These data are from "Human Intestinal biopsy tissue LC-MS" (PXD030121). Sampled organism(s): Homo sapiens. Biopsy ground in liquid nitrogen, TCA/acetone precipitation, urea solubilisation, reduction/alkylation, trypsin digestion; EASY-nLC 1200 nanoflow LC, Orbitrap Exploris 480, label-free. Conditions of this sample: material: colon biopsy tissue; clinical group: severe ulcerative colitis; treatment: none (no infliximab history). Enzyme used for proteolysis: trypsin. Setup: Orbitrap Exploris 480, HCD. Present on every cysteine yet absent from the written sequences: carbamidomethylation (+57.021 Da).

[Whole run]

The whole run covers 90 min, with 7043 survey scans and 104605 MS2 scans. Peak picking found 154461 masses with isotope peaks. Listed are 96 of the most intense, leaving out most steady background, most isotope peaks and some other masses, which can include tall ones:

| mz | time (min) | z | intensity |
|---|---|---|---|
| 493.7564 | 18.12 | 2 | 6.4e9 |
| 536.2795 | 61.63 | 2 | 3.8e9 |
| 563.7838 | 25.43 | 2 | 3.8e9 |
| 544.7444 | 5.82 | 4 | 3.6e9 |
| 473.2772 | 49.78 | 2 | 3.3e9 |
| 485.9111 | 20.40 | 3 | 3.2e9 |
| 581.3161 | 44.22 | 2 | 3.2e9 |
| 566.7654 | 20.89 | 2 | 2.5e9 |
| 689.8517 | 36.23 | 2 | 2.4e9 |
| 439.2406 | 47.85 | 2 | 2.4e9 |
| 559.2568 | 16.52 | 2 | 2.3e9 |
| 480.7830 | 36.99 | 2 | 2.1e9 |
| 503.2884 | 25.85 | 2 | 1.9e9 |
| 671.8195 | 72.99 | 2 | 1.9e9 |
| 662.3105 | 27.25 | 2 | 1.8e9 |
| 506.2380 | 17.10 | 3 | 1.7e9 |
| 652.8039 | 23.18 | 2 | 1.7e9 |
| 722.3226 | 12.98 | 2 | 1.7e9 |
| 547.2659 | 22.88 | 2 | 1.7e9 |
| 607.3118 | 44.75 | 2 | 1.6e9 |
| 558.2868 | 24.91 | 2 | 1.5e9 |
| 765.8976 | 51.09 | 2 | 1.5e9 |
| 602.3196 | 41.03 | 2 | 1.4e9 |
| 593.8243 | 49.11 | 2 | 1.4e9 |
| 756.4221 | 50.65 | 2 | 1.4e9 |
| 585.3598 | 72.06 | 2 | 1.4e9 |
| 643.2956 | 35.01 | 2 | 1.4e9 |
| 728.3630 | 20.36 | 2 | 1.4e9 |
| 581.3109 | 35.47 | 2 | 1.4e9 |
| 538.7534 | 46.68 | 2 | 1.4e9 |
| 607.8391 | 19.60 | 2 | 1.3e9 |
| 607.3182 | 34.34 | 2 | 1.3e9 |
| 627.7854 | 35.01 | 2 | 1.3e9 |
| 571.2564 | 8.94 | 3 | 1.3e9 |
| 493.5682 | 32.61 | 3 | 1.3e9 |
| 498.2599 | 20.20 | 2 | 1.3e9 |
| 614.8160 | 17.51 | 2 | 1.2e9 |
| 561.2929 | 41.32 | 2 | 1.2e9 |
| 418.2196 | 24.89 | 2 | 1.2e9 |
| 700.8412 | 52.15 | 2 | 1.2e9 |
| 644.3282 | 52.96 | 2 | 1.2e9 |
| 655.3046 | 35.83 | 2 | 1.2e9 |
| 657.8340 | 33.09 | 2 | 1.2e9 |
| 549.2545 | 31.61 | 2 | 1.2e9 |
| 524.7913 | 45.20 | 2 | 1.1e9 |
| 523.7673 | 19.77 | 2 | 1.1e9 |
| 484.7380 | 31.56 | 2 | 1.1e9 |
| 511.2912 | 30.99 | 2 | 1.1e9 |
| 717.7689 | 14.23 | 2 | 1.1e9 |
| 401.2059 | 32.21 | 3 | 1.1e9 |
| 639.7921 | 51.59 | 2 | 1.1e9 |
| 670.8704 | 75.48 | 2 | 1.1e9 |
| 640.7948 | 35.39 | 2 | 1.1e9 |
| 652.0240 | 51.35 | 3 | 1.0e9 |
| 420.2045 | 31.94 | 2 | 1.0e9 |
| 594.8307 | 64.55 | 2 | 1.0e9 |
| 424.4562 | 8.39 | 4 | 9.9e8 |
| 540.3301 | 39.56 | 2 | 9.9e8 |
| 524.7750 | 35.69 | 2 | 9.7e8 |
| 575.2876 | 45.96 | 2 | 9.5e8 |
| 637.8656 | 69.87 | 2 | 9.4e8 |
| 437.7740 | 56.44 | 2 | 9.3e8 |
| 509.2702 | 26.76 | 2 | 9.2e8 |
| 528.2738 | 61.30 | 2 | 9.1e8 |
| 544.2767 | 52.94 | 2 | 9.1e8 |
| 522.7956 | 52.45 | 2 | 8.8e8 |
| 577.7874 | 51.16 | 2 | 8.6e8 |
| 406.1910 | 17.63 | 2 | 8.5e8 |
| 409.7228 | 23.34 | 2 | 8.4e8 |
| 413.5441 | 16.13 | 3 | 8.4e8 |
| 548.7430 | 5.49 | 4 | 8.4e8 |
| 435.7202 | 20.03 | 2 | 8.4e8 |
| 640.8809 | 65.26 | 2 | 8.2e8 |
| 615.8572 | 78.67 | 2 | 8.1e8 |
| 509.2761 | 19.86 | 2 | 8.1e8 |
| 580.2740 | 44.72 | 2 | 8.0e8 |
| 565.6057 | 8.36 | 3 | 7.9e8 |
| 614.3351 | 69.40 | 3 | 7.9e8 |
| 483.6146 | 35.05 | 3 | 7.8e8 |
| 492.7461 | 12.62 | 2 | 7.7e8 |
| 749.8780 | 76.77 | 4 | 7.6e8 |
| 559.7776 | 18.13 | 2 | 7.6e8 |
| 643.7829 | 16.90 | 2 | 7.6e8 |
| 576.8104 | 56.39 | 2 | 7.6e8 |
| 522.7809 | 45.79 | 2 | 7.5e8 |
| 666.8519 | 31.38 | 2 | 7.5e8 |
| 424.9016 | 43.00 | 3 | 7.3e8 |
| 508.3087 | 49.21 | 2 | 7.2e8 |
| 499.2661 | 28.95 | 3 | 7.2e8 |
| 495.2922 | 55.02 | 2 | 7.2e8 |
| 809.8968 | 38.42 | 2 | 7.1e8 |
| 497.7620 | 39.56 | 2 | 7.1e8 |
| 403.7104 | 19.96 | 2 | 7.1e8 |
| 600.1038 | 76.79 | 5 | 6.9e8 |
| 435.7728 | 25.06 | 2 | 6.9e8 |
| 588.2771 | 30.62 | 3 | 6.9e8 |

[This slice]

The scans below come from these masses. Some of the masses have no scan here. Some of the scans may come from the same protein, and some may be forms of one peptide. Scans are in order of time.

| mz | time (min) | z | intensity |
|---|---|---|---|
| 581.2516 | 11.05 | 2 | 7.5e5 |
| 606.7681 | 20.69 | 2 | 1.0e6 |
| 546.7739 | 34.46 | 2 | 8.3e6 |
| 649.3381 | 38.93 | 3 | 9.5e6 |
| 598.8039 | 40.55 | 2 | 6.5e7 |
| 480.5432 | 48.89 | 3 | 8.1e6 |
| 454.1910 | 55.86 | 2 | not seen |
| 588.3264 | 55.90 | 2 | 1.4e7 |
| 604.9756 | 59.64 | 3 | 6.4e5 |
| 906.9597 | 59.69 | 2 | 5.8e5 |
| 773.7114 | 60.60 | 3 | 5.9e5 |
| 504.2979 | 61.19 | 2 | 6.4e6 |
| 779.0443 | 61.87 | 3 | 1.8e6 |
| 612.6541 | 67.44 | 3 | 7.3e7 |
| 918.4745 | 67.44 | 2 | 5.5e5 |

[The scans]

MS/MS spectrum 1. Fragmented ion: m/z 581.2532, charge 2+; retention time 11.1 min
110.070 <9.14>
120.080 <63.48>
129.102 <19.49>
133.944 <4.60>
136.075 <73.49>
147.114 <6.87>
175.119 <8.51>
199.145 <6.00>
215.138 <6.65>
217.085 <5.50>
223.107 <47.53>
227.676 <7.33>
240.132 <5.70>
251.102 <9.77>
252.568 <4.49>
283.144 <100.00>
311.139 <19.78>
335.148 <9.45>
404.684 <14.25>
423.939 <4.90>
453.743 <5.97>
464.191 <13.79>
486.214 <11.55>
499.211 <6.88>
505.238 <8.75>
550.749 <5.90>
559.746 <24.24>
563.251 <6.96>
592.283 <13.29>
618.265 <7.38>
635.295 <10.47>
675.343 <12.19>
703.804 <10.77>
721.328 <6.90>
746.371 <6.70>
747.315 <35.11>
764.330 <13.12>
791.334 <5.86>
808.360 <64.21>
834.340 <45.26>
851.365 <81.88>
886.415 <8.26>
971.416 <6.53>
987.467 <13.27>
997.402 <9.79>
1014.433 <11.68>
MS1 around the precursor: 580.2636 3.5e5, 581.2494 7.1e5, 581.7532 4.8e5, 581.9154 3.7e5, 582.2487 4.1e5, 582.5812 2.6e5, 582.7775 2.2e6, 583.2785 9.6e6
Matches:
* FYSEK[Carbamyl]ECR | medium
* [Carbamyl]-FYSEKECR | very low
The site of the modification is ambiguous.
Fragment matches (best match):
  120.080 immonium F
  136.075 immonium Y
  175.119 y(1)
  223.107 int. YS-CO
  251.102 int. YS
  283.144 a(2)
  311.139 b(2)
  335.148 y(2)
  464.191 y(3)
  499.211 y(7)-NH3²⁺
  618.265 y(4)-NH3
  635.295 y(4)
  747.315 y(5)-NH3
  764.330 y(5)
  834.340 y(6)-NH3
  851.365 y(6)
  997.402 y(7)-NH3
  1014.433 y(7)

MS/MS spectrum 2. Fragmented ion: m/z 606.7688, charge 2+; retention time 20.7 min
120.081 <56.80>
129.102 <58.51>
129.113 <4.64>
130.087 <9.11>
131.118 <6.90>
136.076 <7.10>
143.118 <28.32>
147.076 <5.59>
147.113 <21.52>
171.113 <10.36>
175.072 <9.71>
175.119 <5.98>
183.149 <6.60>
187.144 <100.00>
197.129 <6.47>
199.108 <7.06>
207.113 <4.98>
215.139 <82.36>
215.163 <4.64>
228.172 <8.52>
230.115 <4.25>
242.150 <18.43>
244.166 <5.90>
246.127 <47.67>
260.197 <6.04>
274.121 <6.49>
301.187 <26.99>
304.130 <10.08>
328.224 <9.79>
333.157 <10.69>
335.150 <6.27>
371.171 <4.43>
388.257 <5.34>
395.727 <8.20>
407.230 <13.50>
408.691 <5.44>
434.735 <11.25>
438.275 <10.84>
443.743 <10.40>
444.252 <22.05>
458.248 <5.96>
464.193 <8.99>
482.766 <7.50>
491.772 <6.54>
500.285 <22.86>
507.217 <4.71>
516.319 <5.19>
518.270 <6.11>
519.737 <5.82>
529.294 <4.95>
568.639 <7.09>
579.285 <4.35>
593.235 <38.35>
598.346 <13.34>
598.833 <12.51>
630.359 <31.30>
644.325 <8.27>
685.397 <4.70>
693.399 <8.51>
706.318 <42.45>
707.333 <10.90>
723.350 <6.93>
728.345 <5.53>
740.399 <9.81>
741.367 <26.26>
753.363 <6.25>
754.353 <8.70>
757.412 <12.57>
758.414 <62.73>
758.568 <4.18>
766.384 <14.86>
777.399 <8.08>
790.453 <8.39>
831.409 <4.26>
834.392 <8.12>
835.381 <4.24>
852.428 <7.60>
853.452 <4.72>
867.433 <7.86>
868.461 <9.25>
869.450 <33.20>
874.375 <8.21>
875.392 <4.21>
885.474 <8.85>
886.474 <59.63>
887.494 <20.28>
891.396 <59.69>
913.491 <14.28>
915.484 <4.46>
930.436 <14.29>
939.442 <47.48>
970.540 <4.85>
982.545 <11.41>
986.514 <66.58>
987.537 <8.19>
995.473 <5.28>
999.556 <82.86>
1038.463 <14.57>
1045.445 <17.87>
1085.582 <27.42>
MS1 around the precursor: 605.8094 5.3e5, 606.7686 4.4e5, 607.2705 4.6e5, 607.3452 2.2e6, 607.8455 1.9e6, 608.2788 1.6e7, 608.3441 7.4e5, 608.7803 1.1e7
Matches:
* SSFGQIEECR | high
Fragment matches:
  120.081 immonium F
  129.113 immonium R
  147.076 a(2)
  175.072 b(2)
  175.119 y(1)
  304.130 b(3)-H2O
  335.150 y(2)
  408.691 y(6)-H2O²⁺
  464.193 y(3)
  507.217 b(5)
  519.737 y(8)²⁺
  593.235 y(4)
  706.318 y(5)
  874.375 y(7)-NH3
  891.396 y(7)
  1038.463 y(8)

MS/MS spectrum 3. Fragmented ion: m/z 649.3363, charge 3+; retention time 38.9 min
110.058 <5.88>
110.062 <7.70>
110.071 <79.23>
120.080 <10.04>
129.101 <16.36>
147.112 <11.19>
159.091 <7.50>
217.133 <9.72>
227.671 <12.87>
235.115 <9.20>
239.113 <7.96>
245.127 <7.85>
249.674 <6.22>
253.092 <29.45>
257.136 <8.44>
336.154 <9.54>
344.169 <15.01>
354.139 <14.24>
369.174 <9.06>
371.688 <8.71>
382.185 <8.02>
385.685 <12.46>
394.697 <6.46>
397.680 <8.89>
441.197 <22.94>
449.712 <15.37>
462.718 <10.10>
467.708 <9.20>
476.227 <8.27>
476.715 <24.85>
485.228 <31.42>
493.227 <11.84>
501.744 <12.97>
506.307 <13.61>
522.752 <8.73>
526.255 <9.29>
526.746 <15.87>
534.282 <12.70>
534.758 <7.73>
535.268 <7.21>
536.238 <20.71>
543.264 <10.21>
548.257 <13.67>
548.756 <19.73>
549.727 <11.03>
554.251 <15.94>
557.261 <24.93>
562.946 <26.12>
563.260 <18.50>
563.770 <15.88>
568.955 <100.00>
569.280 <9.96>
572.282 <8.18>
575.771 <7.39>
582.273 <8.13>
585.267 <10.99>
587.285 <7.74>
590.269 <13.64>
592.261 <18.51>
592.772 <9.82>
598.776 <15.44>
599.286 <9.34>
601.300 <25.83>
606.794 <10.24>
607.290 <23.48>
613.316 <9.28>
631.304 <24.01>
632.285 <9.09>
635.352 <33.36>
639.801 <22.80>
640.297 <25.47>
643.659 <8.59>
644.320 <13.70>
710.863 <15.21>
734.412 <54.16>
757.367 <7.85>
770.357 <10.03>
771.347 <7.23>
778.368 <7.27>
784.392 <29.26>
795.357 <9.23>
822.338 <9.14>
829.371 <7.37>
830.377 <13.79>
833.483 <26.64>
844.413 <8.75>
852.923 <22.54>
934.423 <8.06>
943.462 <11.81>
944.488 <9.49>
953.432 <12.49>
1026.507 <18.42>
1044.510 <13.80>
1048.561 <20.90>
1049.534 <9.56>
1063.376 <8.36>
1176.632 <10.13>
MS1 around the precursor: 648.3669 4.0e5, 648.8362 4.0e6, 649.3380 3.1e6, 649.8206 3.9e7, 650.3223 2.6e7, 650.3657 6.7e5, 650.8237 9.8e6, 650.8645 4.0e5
Matches:
* ANHPHNVQSQVVEAFIR | high
Fragment matches:
  110.071 immonium H
  120.080 immonium F
  336.154 b(6)²⁺
  385.685 b(7)²⁺
  441.197 b(8)-NH3²⁺
  449.712 b(8)²⁺
  493.227 b(9)²⁺
  506.307 y(4)
  548.257 b(10)-H2O²⁺
  548.756 b(10)-NH3²⁺
  557.261 b(5)
  606.794 b(11)²⁺
  635.352 y(5)
  643.659 p-NH3³⁺
  734.412 y(6)
  770.357 b(7)
  833.483 y(7)
  1048.561 y(9)
  1176.632 y(10)

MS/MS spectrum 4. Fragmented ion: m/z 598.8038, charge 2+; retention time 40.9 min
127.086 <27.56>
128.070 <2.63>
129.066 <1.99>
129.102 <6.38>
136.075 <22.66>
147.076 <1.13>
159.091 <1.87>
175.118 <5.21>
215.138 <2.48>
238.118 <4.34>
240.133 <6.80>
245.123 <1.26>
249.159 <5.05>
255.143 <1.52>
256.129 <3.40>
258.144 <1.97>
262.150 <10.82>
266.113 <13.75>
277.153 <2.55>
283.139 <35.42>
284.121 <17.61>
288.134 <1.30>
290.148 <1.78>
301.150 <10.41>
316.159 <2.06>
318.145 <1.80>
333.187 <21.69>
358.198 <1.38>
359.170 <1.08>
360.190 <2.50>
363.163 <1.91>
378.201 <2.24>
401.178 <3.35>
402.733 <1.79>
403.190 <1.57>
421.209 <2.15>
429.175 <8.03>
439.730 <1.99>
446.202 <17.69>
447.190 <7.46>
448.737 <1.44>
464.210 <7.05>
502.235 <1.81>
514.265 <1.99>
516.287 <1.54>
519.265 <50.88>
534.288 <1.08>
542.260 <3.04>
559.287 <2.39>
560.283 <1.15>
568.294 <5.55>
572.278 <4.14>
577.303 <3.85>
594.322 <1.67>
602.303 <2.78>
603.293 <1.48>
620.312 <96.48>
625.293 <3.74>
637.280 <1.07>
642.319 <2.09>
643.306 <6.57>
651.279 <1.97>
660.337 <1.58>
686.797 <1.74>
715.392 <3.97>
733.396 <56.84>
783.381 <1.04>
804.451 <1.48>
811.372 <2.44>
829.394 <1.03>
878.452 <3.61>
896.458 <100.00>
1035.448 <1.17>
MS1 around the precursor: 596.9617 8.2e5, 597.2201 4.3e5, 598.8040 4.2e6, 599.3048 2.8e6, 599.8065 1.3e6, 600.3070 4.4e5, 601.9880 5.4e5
Matches:
* EK[Carbamyl]YLTWASR | fairly high
Fragment matches:
  136.075 immonium Y
  159.091 immonium W
  175.118 y(1)
  215.138 int. LT
  245.123 y(2)-NH3
  249.159 int. YL-CO
  262.150 y(2)
  277.153 int. YL
  283.139 b(2)-H2O
  284.121 b(2)-NH3
  288.134 int. TW
  301.150 b(2)
  316.159 y(3)-NH3
  333.187 y(3)
  358.198 y(6)-H2O²⁺
  359.170 int. TWA
  360.190 int. YLT-H2O
  378.201 int. YLT
  439.730 y(7)-H2O²⁺
  446.202 b(3)-H2O
  447.190 b(3)-NH3
  448.737 y(7)²⁺
  464.210 b(3)
  502.235 y(4)-NH3
  519.265 y(4)
  534.288 y(8)²⁺
  559.287 b(4)-H2O
  602.303 y(5)-H2O
  620.312 y(5)
  660.337 b(5)-H2O
  715.392 y(6)-H2O
  733.396 y(6)
  878.452 y(7)-H2O
  896.458 y(7)

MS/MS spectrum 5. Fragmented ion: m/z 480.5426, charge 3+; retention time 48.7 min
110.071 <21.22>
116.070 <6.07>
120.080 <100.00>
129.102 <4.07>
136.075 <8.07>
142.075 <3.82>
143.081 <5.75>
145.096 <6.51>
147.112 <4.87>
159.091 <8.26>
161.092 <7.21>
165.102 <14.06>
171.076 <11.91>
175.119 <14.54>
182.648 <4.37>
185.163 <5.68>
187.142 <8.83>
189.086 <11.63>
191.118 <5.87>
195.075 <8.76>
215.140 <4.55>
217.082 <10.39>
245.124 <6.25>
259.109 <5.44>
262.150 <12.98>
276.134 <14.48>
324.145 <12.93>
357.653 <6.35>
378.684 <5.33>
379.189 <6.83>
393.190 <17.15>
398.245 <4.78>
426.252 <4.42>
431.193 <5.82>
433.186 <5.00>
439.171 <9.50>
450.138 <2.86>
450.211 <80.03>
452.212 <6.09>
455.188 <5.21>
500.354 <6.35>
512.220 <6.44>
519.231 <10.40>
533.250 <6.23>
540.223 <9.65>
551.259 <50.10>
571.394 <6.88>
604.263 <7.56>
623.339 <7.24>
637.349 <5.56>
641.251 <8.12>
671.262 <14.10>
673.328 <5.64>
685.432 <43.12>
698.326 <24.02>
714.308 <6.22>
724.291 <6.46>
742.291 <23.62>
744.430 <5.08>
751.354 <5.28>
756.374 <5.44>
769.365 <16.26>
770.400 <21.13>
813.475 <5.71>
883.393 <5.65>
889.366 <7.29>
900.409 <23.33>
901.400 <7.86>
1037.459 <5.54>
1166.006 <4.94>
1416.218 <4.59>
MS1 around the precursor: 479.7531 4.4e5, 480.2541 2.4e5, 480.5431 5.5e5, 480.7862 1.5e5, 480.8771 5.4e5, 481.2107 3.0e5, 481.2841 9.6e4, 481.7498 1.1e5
Matches:
* TDWHMAFTGMSR | high
Fragment matches:
  110.071 immonium H
  120.080 immonium F
  159.091 immonium W
  175.119 y(1)
  189.086 a(2)
  217.082 b(2)
  245.124 y(2)-NH3
  262.150 y(2)
  276.134 y(5)²⁺
  324.145 int. WH
  393.190 y(3)
  433.186 y(4)-NH3
  439.171 int. DWH
  450.211 y(4)
  455.188 int. WHM
  519.231 y(9)²⁺
  533.250 y(5)-H2O
  540.223 b(4)
  551.259 y(5)
  671.262 b(5)
  698.326 y(6)
  724.291 b(6)-H2O
  742.291 b(6)
  751.354 y(7)-H2O
  769.365 y(7)
  883.393 y(8)-NH3
  889.366 b(7)
  900.409 y(8)
  1037.459 y(9)

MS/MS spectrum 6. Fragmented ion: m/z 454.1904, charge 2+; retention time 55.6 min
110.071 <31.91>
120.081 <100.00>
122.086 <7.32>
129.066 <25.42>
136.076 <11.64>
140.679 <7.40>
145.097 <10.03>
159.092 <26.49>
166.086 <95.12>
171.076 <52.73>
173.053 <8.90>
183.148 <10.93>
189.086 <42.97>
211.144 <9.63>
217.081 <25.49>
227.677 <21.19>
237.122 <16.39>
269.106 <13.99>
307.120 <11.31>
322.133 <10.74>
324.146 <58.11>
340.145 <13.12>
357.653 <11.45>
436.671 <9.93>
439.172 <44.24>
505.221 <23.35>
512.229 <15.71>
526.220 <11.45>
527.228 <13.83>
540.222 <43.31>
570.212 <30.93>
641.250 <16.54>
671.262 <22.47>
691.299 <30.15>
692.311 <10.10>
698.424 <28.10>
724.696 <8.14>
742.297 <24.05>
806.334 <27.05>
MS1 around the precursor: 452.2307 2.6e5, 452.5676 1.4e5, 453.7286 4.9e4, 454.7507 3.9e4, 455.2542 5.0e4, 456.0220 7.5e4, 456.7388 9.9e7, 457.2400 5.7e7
Against scan 5, the neutral mass is about 532.24 Da lighter. The peaks in common include that scan's b(2), b(4), b(5) and b(6). Shifted by that mass: that scan's y(6) to 166.086 (y(1) here), y(7) to 237.122 (y(2) here), y(9) to 505.221 (y(4) here).
Matches:
* TDWHMAF | high
Fragment matches:
  110.071 immonium H
  120.081 immonium F
  159.092 immonium W
  166.086 y(1)
  189.086 a(2)
  217.081 b(2)
  237.122 y(2)
  269.106 int. HM
  324.146 int. WH
  340.145 int. HMA
  439.172 int. DWH
  505.221 y(4)
  526.220 int. WHMA
  540.222 b(4)
  570.212 int. DWHM
  671.262 b(5)
  691.299 y(5)
  742.297 b(6)
  806.334 y(6)

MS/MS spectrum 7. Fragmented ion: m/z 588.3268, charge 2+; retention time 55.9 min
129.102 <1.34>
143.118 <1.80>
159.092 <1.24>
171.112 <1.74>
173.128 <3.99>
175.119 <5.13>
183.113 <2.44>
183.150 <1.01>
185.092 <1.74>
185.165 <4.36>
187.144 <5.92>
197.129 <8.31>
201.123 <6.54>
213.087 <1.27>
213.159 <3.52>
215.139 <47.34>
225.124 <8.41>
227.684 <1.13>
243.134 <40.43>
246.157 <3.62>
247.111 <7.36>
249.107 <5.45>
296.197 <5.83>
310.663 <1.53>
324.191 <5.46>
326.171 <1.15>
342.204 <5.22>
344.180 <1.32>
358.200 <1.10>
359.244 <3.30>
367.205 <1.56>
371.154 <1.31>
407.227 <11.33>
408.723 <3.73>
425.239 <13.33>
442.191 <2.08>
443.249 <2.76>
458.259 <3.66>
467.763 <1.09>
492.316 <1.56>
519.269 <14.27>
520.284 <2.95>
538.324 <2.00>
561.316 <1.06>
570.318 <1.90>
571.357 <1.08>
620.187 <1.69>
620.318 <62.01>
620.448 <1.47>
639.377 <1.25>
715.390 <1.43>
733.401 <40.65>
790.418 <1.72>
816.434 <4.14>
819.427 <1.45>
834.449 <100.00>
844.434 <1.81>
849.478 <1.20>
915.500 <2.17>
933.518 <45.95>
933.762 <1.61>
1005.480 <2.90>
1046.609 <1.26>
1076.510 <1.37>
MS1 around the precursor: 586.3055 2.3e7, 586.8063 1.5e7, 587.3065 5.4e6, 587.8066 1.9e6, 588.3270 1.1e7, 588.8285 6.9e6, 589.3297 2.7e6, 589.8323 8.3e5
Matches:
* ELVTLTCLAR | high
Fragment matches:
  173.128 int. VT-CO
  175.119 y(1)
  183.113 int. VT-H2O
  185.165 int. LV-CO
  201.123 int. VT
  213.159 int. LV
  215.139 a(2)
  225.124 b(2)-H2O
  243.134 b(2)
  246.157 y(2)
  310.663 y(5)²⁺
  324.191 b(3)-H2O
  342.204 b(3)
  358.200 y(6)-H2O²⁺
  359.244 y(3)
  367.205 y(6)²⁺
  408.723 y(7)-H2O²⁺
  425.239 b(4)-H2O
  443.249 b(4)
  458.259 y(8)-H2O²⁺
  519.269 y(4)
  538.324 b(5)-H2O
  620.318 y(5)
  639.377 b(6)-H2O
  715.390 y(6)-H2O
  733.401 y(6)
  816.434 y(7)-H2O
  834.449 y(7)
  915.500 y(8)-H2O
  933.518 y(8)
  1046.609 y(9)

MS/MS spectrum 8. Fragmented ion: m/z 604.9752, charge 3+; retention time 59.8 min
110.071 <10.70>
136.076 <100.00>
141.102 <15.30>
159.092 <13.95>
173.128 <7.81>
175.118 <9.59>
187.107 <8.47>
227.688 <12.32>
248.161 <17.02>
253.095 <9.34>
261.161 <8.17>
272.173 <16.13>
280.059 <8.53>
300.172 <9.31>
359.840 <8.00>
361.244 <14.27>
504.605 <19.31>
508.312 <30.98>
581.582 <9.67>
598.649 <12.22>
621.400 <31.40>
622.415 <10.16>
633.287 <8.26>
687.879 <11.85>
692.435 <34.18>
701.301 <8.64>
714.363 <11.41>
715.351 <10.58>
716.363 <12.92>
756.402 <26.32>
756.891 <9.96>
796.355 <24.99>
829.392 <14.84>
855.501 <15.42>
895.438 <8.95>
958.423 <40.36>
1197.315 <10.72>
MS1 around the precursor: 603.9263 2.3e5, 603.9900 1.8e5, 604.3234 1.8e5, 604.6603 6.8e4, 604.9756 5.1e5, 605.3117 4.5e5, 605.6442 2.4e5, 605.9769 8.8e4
Matches:
* VVHTNYDEYAIFLTK | high
Fragment matches:
  110.071 immonium H
  136.076 immonium Y
  248.161 y(2)
  261.161 int. IF
  361.244 y(3)
  508.312 y(4)
  621.400 y(5)
  692.435 y(6)
  714.363 b(6)
  829.392 b(7)
  855.501 y(7)
  958.423 b(8)

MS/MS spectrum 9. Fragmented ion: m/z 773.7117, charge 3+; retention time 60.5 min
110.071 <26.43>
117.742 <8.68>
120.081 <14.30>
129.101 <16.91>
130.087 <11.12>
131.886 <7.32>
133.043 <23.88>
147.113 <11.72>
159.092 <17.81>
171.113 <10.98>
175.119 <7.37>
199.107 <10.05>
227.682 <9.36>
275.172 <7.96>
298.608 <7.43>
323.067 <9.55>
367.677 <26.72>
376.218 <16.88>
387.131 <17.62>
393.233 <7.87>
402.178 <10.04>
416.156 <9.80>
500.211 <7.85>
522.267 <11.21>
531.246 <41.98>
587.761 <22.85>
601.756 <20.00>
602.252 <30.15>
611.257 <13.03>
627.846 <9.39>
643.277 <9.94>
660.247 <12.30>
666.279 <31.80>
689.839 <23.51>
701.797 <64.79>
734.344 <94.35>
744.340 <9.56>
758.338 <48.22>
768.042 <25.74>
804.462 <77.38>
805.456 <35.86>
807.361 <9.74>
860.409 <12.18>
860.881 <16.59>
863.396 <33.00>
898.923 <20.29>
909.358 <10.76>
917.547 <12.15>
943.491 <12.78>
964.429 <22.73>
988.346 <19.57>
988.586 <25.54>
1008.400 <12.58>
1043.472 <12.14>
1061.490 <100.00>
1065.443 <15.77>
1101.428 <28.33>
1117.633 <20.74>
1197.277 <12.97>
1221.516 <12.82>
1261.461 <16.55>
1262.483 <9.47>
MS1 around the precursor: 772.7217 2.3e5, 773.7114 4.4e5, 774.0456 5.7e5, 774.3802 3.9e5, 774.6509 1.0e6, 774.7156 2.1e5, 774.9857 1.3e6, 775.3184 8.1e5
Matches:
* KGDT[Dehydrated]FSCMVGHEALPLAFTQK | low
* KGD[Dehydrated]TFSCMVGHEALPLAFTQK | very low
* KGDTFS[Dehydrated]CMVGHEALPLAFTQK | very low
The site of the modification is ambiguous.
Fragment matches (best match):
  110.071 immonium H
  120.081 immonium F
  129.101 y(1)-H2O
  130.087 y(1)-NH3
  133.043 immonium C(cam)
  147.113 y(1)
  275.172 y(2)
  376.218 y(3)
  601.756 b(11)²⁺
  627.846 y(11)²⁺
  666.279 b(12)²⁺
  701.797 b(13)²⁺
  758.338 b(14)²⁺
  768.042 p-NH3³⁺
  804.462 y(7)
  863.396 b(16)²⁺
  898.923 b(17)²⁺
  909.358 b(8)
  917.547 y(8)
  988.586 y(9)
  1065.443 b(10)
  1117.633 y(10)

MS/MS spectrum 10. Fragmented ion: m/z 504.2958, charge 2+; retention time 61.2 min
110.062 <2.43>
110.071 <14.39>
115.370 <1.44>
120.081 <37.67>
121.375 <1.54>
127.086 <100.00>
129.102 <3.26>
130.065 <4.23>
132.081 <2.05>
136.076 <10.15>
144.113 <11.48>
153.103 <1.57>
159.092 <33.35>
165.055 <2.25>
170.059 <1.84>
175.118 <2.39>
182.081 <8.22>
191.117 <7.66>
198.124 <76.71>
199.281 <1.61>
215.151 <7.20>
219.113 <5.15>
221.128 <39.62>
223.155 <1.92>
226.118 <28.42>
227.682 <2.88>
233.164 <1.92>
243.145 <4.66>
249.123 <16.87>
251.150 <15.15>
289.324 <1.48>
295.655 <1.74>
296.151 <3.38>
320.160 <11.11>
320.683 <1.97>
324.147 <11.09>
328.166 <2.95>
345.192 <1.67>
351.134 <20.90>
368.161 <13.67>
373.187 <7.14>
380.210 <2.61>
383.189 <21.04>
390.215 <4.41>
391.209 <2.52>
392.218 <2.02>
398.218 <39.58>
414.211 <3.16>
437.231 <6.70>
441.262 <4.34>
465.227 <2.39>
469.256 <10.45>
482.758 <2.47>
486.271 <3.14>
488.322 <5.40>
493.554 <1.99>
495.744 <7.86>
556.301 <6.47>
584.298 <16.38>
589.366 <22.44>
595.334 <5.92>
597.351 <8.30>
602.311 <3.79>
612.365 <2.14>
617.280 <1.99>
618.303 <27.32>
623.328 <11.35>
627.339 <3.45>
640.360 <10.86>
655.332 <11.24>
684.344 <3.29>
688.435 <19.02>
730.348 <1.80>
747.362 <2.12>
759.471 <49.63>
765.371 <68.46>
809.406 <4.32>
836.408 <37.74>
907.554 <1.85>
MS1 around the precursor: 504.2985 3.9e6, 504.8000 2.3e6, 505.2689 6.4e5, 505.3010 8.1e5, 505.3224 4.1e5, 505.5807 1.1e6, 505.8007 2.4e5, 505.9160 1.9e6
Matches:
* TFAVTSILR | high
Fragment matches:
  120.081 immonium F
  175.118 y(1)
  221.128 a(2)
  249.123 b(2)
  320.160 b(3)
  488.322 y(4)
  589.366 y(5)
  688.435 y(6)
  759.471 y(7)

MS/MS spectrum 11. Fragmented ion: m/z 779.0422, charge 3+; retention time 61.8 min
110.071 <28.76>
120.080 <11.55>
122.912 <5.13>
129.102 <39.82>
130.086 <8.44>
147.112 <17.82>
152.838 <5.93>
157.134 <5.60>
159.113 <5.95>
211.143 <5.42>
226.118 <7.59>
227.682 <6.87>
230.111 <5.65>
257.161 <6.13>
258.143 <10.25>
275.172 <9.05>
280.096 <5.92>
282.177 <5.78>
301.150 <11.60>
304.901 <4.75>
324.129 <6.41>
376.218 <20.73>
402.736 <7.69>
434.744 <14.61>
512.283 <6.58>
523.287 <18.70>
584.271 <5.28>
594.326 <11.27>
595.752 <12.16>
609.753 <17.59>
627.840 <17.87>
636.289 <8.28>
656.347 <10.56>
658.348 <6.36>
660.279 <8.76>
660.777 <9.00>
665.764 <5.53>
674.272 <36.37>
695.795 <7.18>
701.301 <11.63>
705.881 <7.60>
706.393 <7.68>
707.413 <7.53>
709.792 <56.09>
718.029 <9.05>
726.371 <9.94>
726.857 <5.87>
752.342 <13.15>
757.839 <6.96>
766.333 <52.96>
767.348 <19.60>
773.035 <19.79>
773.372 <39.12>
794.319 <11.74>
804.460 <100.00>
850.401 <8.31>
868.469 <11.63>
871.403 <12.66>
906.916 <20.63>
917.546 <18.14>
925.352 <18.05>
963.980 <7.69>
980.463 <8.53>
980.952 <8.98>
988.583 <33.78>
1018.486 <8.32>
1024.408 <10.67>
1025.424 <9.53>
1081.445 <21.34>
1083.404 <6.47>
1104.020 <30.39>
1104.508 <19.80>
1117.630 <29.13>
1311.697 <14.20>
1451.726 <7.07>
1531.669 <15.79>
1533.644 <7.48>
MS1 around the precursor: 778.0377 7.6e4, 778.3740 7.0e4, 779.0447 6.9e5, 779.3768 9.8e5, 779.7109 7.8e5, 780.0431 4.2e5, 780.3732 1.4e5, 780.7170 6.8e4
Matches:
* KGDT[Dehydrated]FSCM[Oxidation]VGHEALPLAFTQK | low
* KGDTFS[Dehydrated]CM[Oxidation]VGHEALPLAFTQK | very low
* KGD[Dehydrated]TFSCM[Oxidation]VGHEALPLAFTQK | very low
The site of the modification is ambiguous.
Fragment matches (best match):
  110.071 immonium H
  120.080 immonium F
  129.102 y(1)-H2O
  130.086 y(1)-NH3
  147.112 y(1)
  211.143 int. LP
  230.111 int. TQ
  257.161 y(2)-H2O
  258.143 y(2)-NH3
  275.172 y(2)
  301.150 b(3)
  324.129 int. GHE
  376.218 y(3)
  402.736 y(7)²⁺
  523.287 y(4)
  594.326 y(5)
  609.753 b(11)²⁺
  627.840 y(11)²⁺
  656.347 y(12)²⁺
  665.764 b(12)-NH3²⁺
  674.272 b(12)²⁺
  705.881 y(13)²⁺
  707.413 y(6)
  709.792 b(13)²⁺
  766.333 b(14)²⁺
  773.035 p-H2O³⁺
  773.372 p-NH3³⁺
  804.460 y(7)
  871.403 b(16)²⁺
  906.916 b(17)²⁺
  917.546 y(8)
  925.352 b(8)
  980.463 b(18)²⁺
  988.583 y(9)
  1024.408 b(9)
  1081.445 b(10)
  1104.020 y(20)²⁺
  1117.630 y(10)
  1311.697 y(12)
  1531.669 b(14)

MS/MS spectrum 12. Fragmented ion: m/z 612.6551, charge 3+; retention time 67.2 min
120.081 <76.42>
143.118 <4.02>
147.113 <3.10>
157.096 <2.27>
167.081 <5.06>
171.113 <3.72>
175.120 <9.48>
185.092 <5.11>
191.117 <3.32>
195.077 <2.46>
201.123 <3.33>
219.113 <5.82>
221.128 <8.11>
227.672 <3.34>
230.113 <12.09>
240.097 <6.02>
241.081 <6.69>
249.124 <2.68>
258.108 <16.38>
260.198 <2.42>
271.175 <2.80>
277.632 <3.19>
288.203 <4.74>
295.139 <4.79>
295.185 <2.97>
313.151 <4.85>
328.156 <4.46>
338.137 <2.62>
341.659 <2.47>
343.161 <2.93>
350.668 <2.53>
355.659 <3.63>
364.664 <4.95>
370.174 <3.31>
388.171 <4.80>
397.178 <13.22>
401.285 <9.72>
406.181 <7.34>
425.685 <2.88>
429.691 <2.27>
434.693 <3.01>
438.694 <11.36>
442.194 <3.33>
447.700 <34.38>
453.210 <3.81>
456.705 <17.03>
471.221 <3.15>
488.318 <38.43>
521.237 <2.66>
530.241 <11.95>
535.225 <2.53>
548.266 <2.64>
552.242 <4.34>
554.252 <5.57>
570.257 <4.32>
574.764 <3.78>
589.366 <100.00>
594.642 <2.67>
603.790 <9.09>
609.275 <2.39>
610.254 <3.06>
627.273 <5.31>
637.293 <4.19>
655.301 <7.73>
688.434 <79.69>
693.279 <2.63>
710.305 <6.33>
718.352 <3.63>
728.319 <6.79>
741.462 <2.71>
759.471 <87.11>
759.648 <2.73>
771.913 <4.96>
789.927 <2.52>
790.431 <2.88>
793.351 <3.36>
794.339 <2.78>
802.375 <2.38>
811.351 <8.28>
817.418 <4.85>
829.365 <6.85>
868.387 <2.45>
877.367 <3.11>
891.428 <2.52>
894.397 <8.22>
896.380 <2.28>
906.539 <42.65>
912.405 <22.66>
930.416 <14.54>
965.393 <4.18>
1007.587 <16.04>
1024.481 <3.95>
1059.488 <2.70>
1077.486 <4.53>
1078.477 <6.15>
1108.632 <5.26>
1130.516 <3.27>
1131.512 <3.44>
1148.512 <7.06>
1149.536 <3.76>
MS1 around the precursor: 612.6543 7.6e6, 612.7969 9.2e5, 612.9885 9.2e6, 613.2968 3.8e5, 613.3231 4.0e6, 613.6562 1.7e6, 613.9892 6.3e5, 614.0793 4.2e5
Against scan 10, the neutral mass is about 828.37 Da heavier. The peaks in common include that scan's y(1), y(4), y(5), y(6) and y(7). Moved by the same mass: that scan's b(2) to 1077.486 (b(10) here), b(3) to 1148.512 (b(11) here).
Matches:
* QEPSQGTTTFAVTSILR | high
Fragment matches:
  120.081 immonium F
  143.118 int. AV-CO
  157.096 int. PS-CO
  167.081 int. PS-H2O
  171.113 int. AV
  175.120 y(1)
  185.092 int. PS
  191.117 int. FA-CO
  201.123 int. VT
  219.113 int. FA
  221.128 int. TF-CO
  230.113 a(2)
  240.097 b(2)-H2O
  241.081 b(2)-NH3
  249.124 int. TF
  258.108 b(2)
  271.175 y(2)-NH3
  288.203 y(2)
  295.139 int. PSQ-H2O
  295.185 y(5)²⁺
  313.151 int. PSQ
  338.137 b(3)-NH3
  370.174 int. PSQG
  401.285 y(3)
  442.194 b(4)
  471.221 int. PSQGT
  488.318 y(4)
  552.242 b(5)-H2O
  570.257 b(5)
  589.366 y(5)
  627.273 b(6)
  688.434 y(6)
  710.305 b(7)-H2O
  728.319 b(7)
  741.462 y(7)-H2O
  759.471 y(7)
  789.927 y(15)²⁺
  790.431 y(15)²⁺ isotope
  811.351 b(8)-H2O
  829.365 b(8)
  906.539 y(8)
  912.405 b(9)-H2O
  930.416 b(9)
  1007.587 y(9)
  1077.486 b(10)
  1108.632 y(10)
  1130.516 b(11)-H2O
  1131.512 b(11)-H2O isotope
  1148.512 b(11)

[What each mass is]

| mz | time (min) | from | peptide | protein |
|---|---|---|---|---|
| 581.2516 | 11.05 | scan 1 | FYSEK[Carbamyl]ECR (site uncertain) | AMBP |
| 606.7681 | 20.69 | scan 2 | SSFGQIEECR | CELF1 |
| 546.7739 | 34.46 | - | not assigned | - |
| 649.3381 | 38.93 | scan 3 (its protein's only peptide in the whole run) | ANHPHNVQSQVVEAFIR | CRADD (rests on one peptide) |
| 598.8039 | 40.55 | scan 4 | EK[Carbamyl]YLTWASR | IGHA1 (or a close relative) |
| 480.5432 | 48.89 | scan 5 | TDWHMAFTGMSR | PRRC1 |
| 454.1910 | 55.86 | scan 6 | TDWHMAF | PRRC1 |
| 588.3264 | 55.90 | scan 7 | ELVTLTCLAR | IGHA1 (or a close relative) |
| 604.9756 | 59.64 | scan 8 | VVHTNYDEYAIFLTK | AMBP |
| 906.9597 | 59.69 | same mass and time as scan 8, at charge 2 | VVHTNYDEYAIFLTK | AMBP |
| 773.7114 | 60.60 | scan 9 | KGDT[Dehydrated]FSCMVGHEALPLAFTQK (site uncertain) | IGHA1 |
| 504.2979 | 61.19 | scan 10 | TFAVTSILR | IGHA1 |
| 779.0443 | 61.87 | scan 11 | KGDT[Dehydrated]FSCM[Oxidation]VGHEALPLAFTQK (site uncertain) | IGHA1 |
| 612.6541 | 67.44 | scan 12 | QEPSQGTTTFAVTSILR | IGHA1 |
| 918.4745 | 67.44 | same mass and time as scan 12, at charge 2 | QEPSQGTTTFAVTSILR | IGHA1 |

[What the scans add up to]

- Scans 1 and 8: 2 peptides of Protein AMBP (AMBP, P02760). These scans cover residues 122-136 and 327-334 of its 352 residues.
- Scans 4, 7, 9, 10, 11 and 12: 5 peptides of Immunoglobulin heavy constant alpha 1 (IGHA1, P01876). These scans cover residues 244-253, 274-299 and 307-327 of its 398 residues. 2 of the peptides could also come from a close relative.
- Scans 5 and 6: 2 peptides of Protein PRRC1 (PRRC1, Q96M27). These scans cover residues 410-421 of its 445 residues.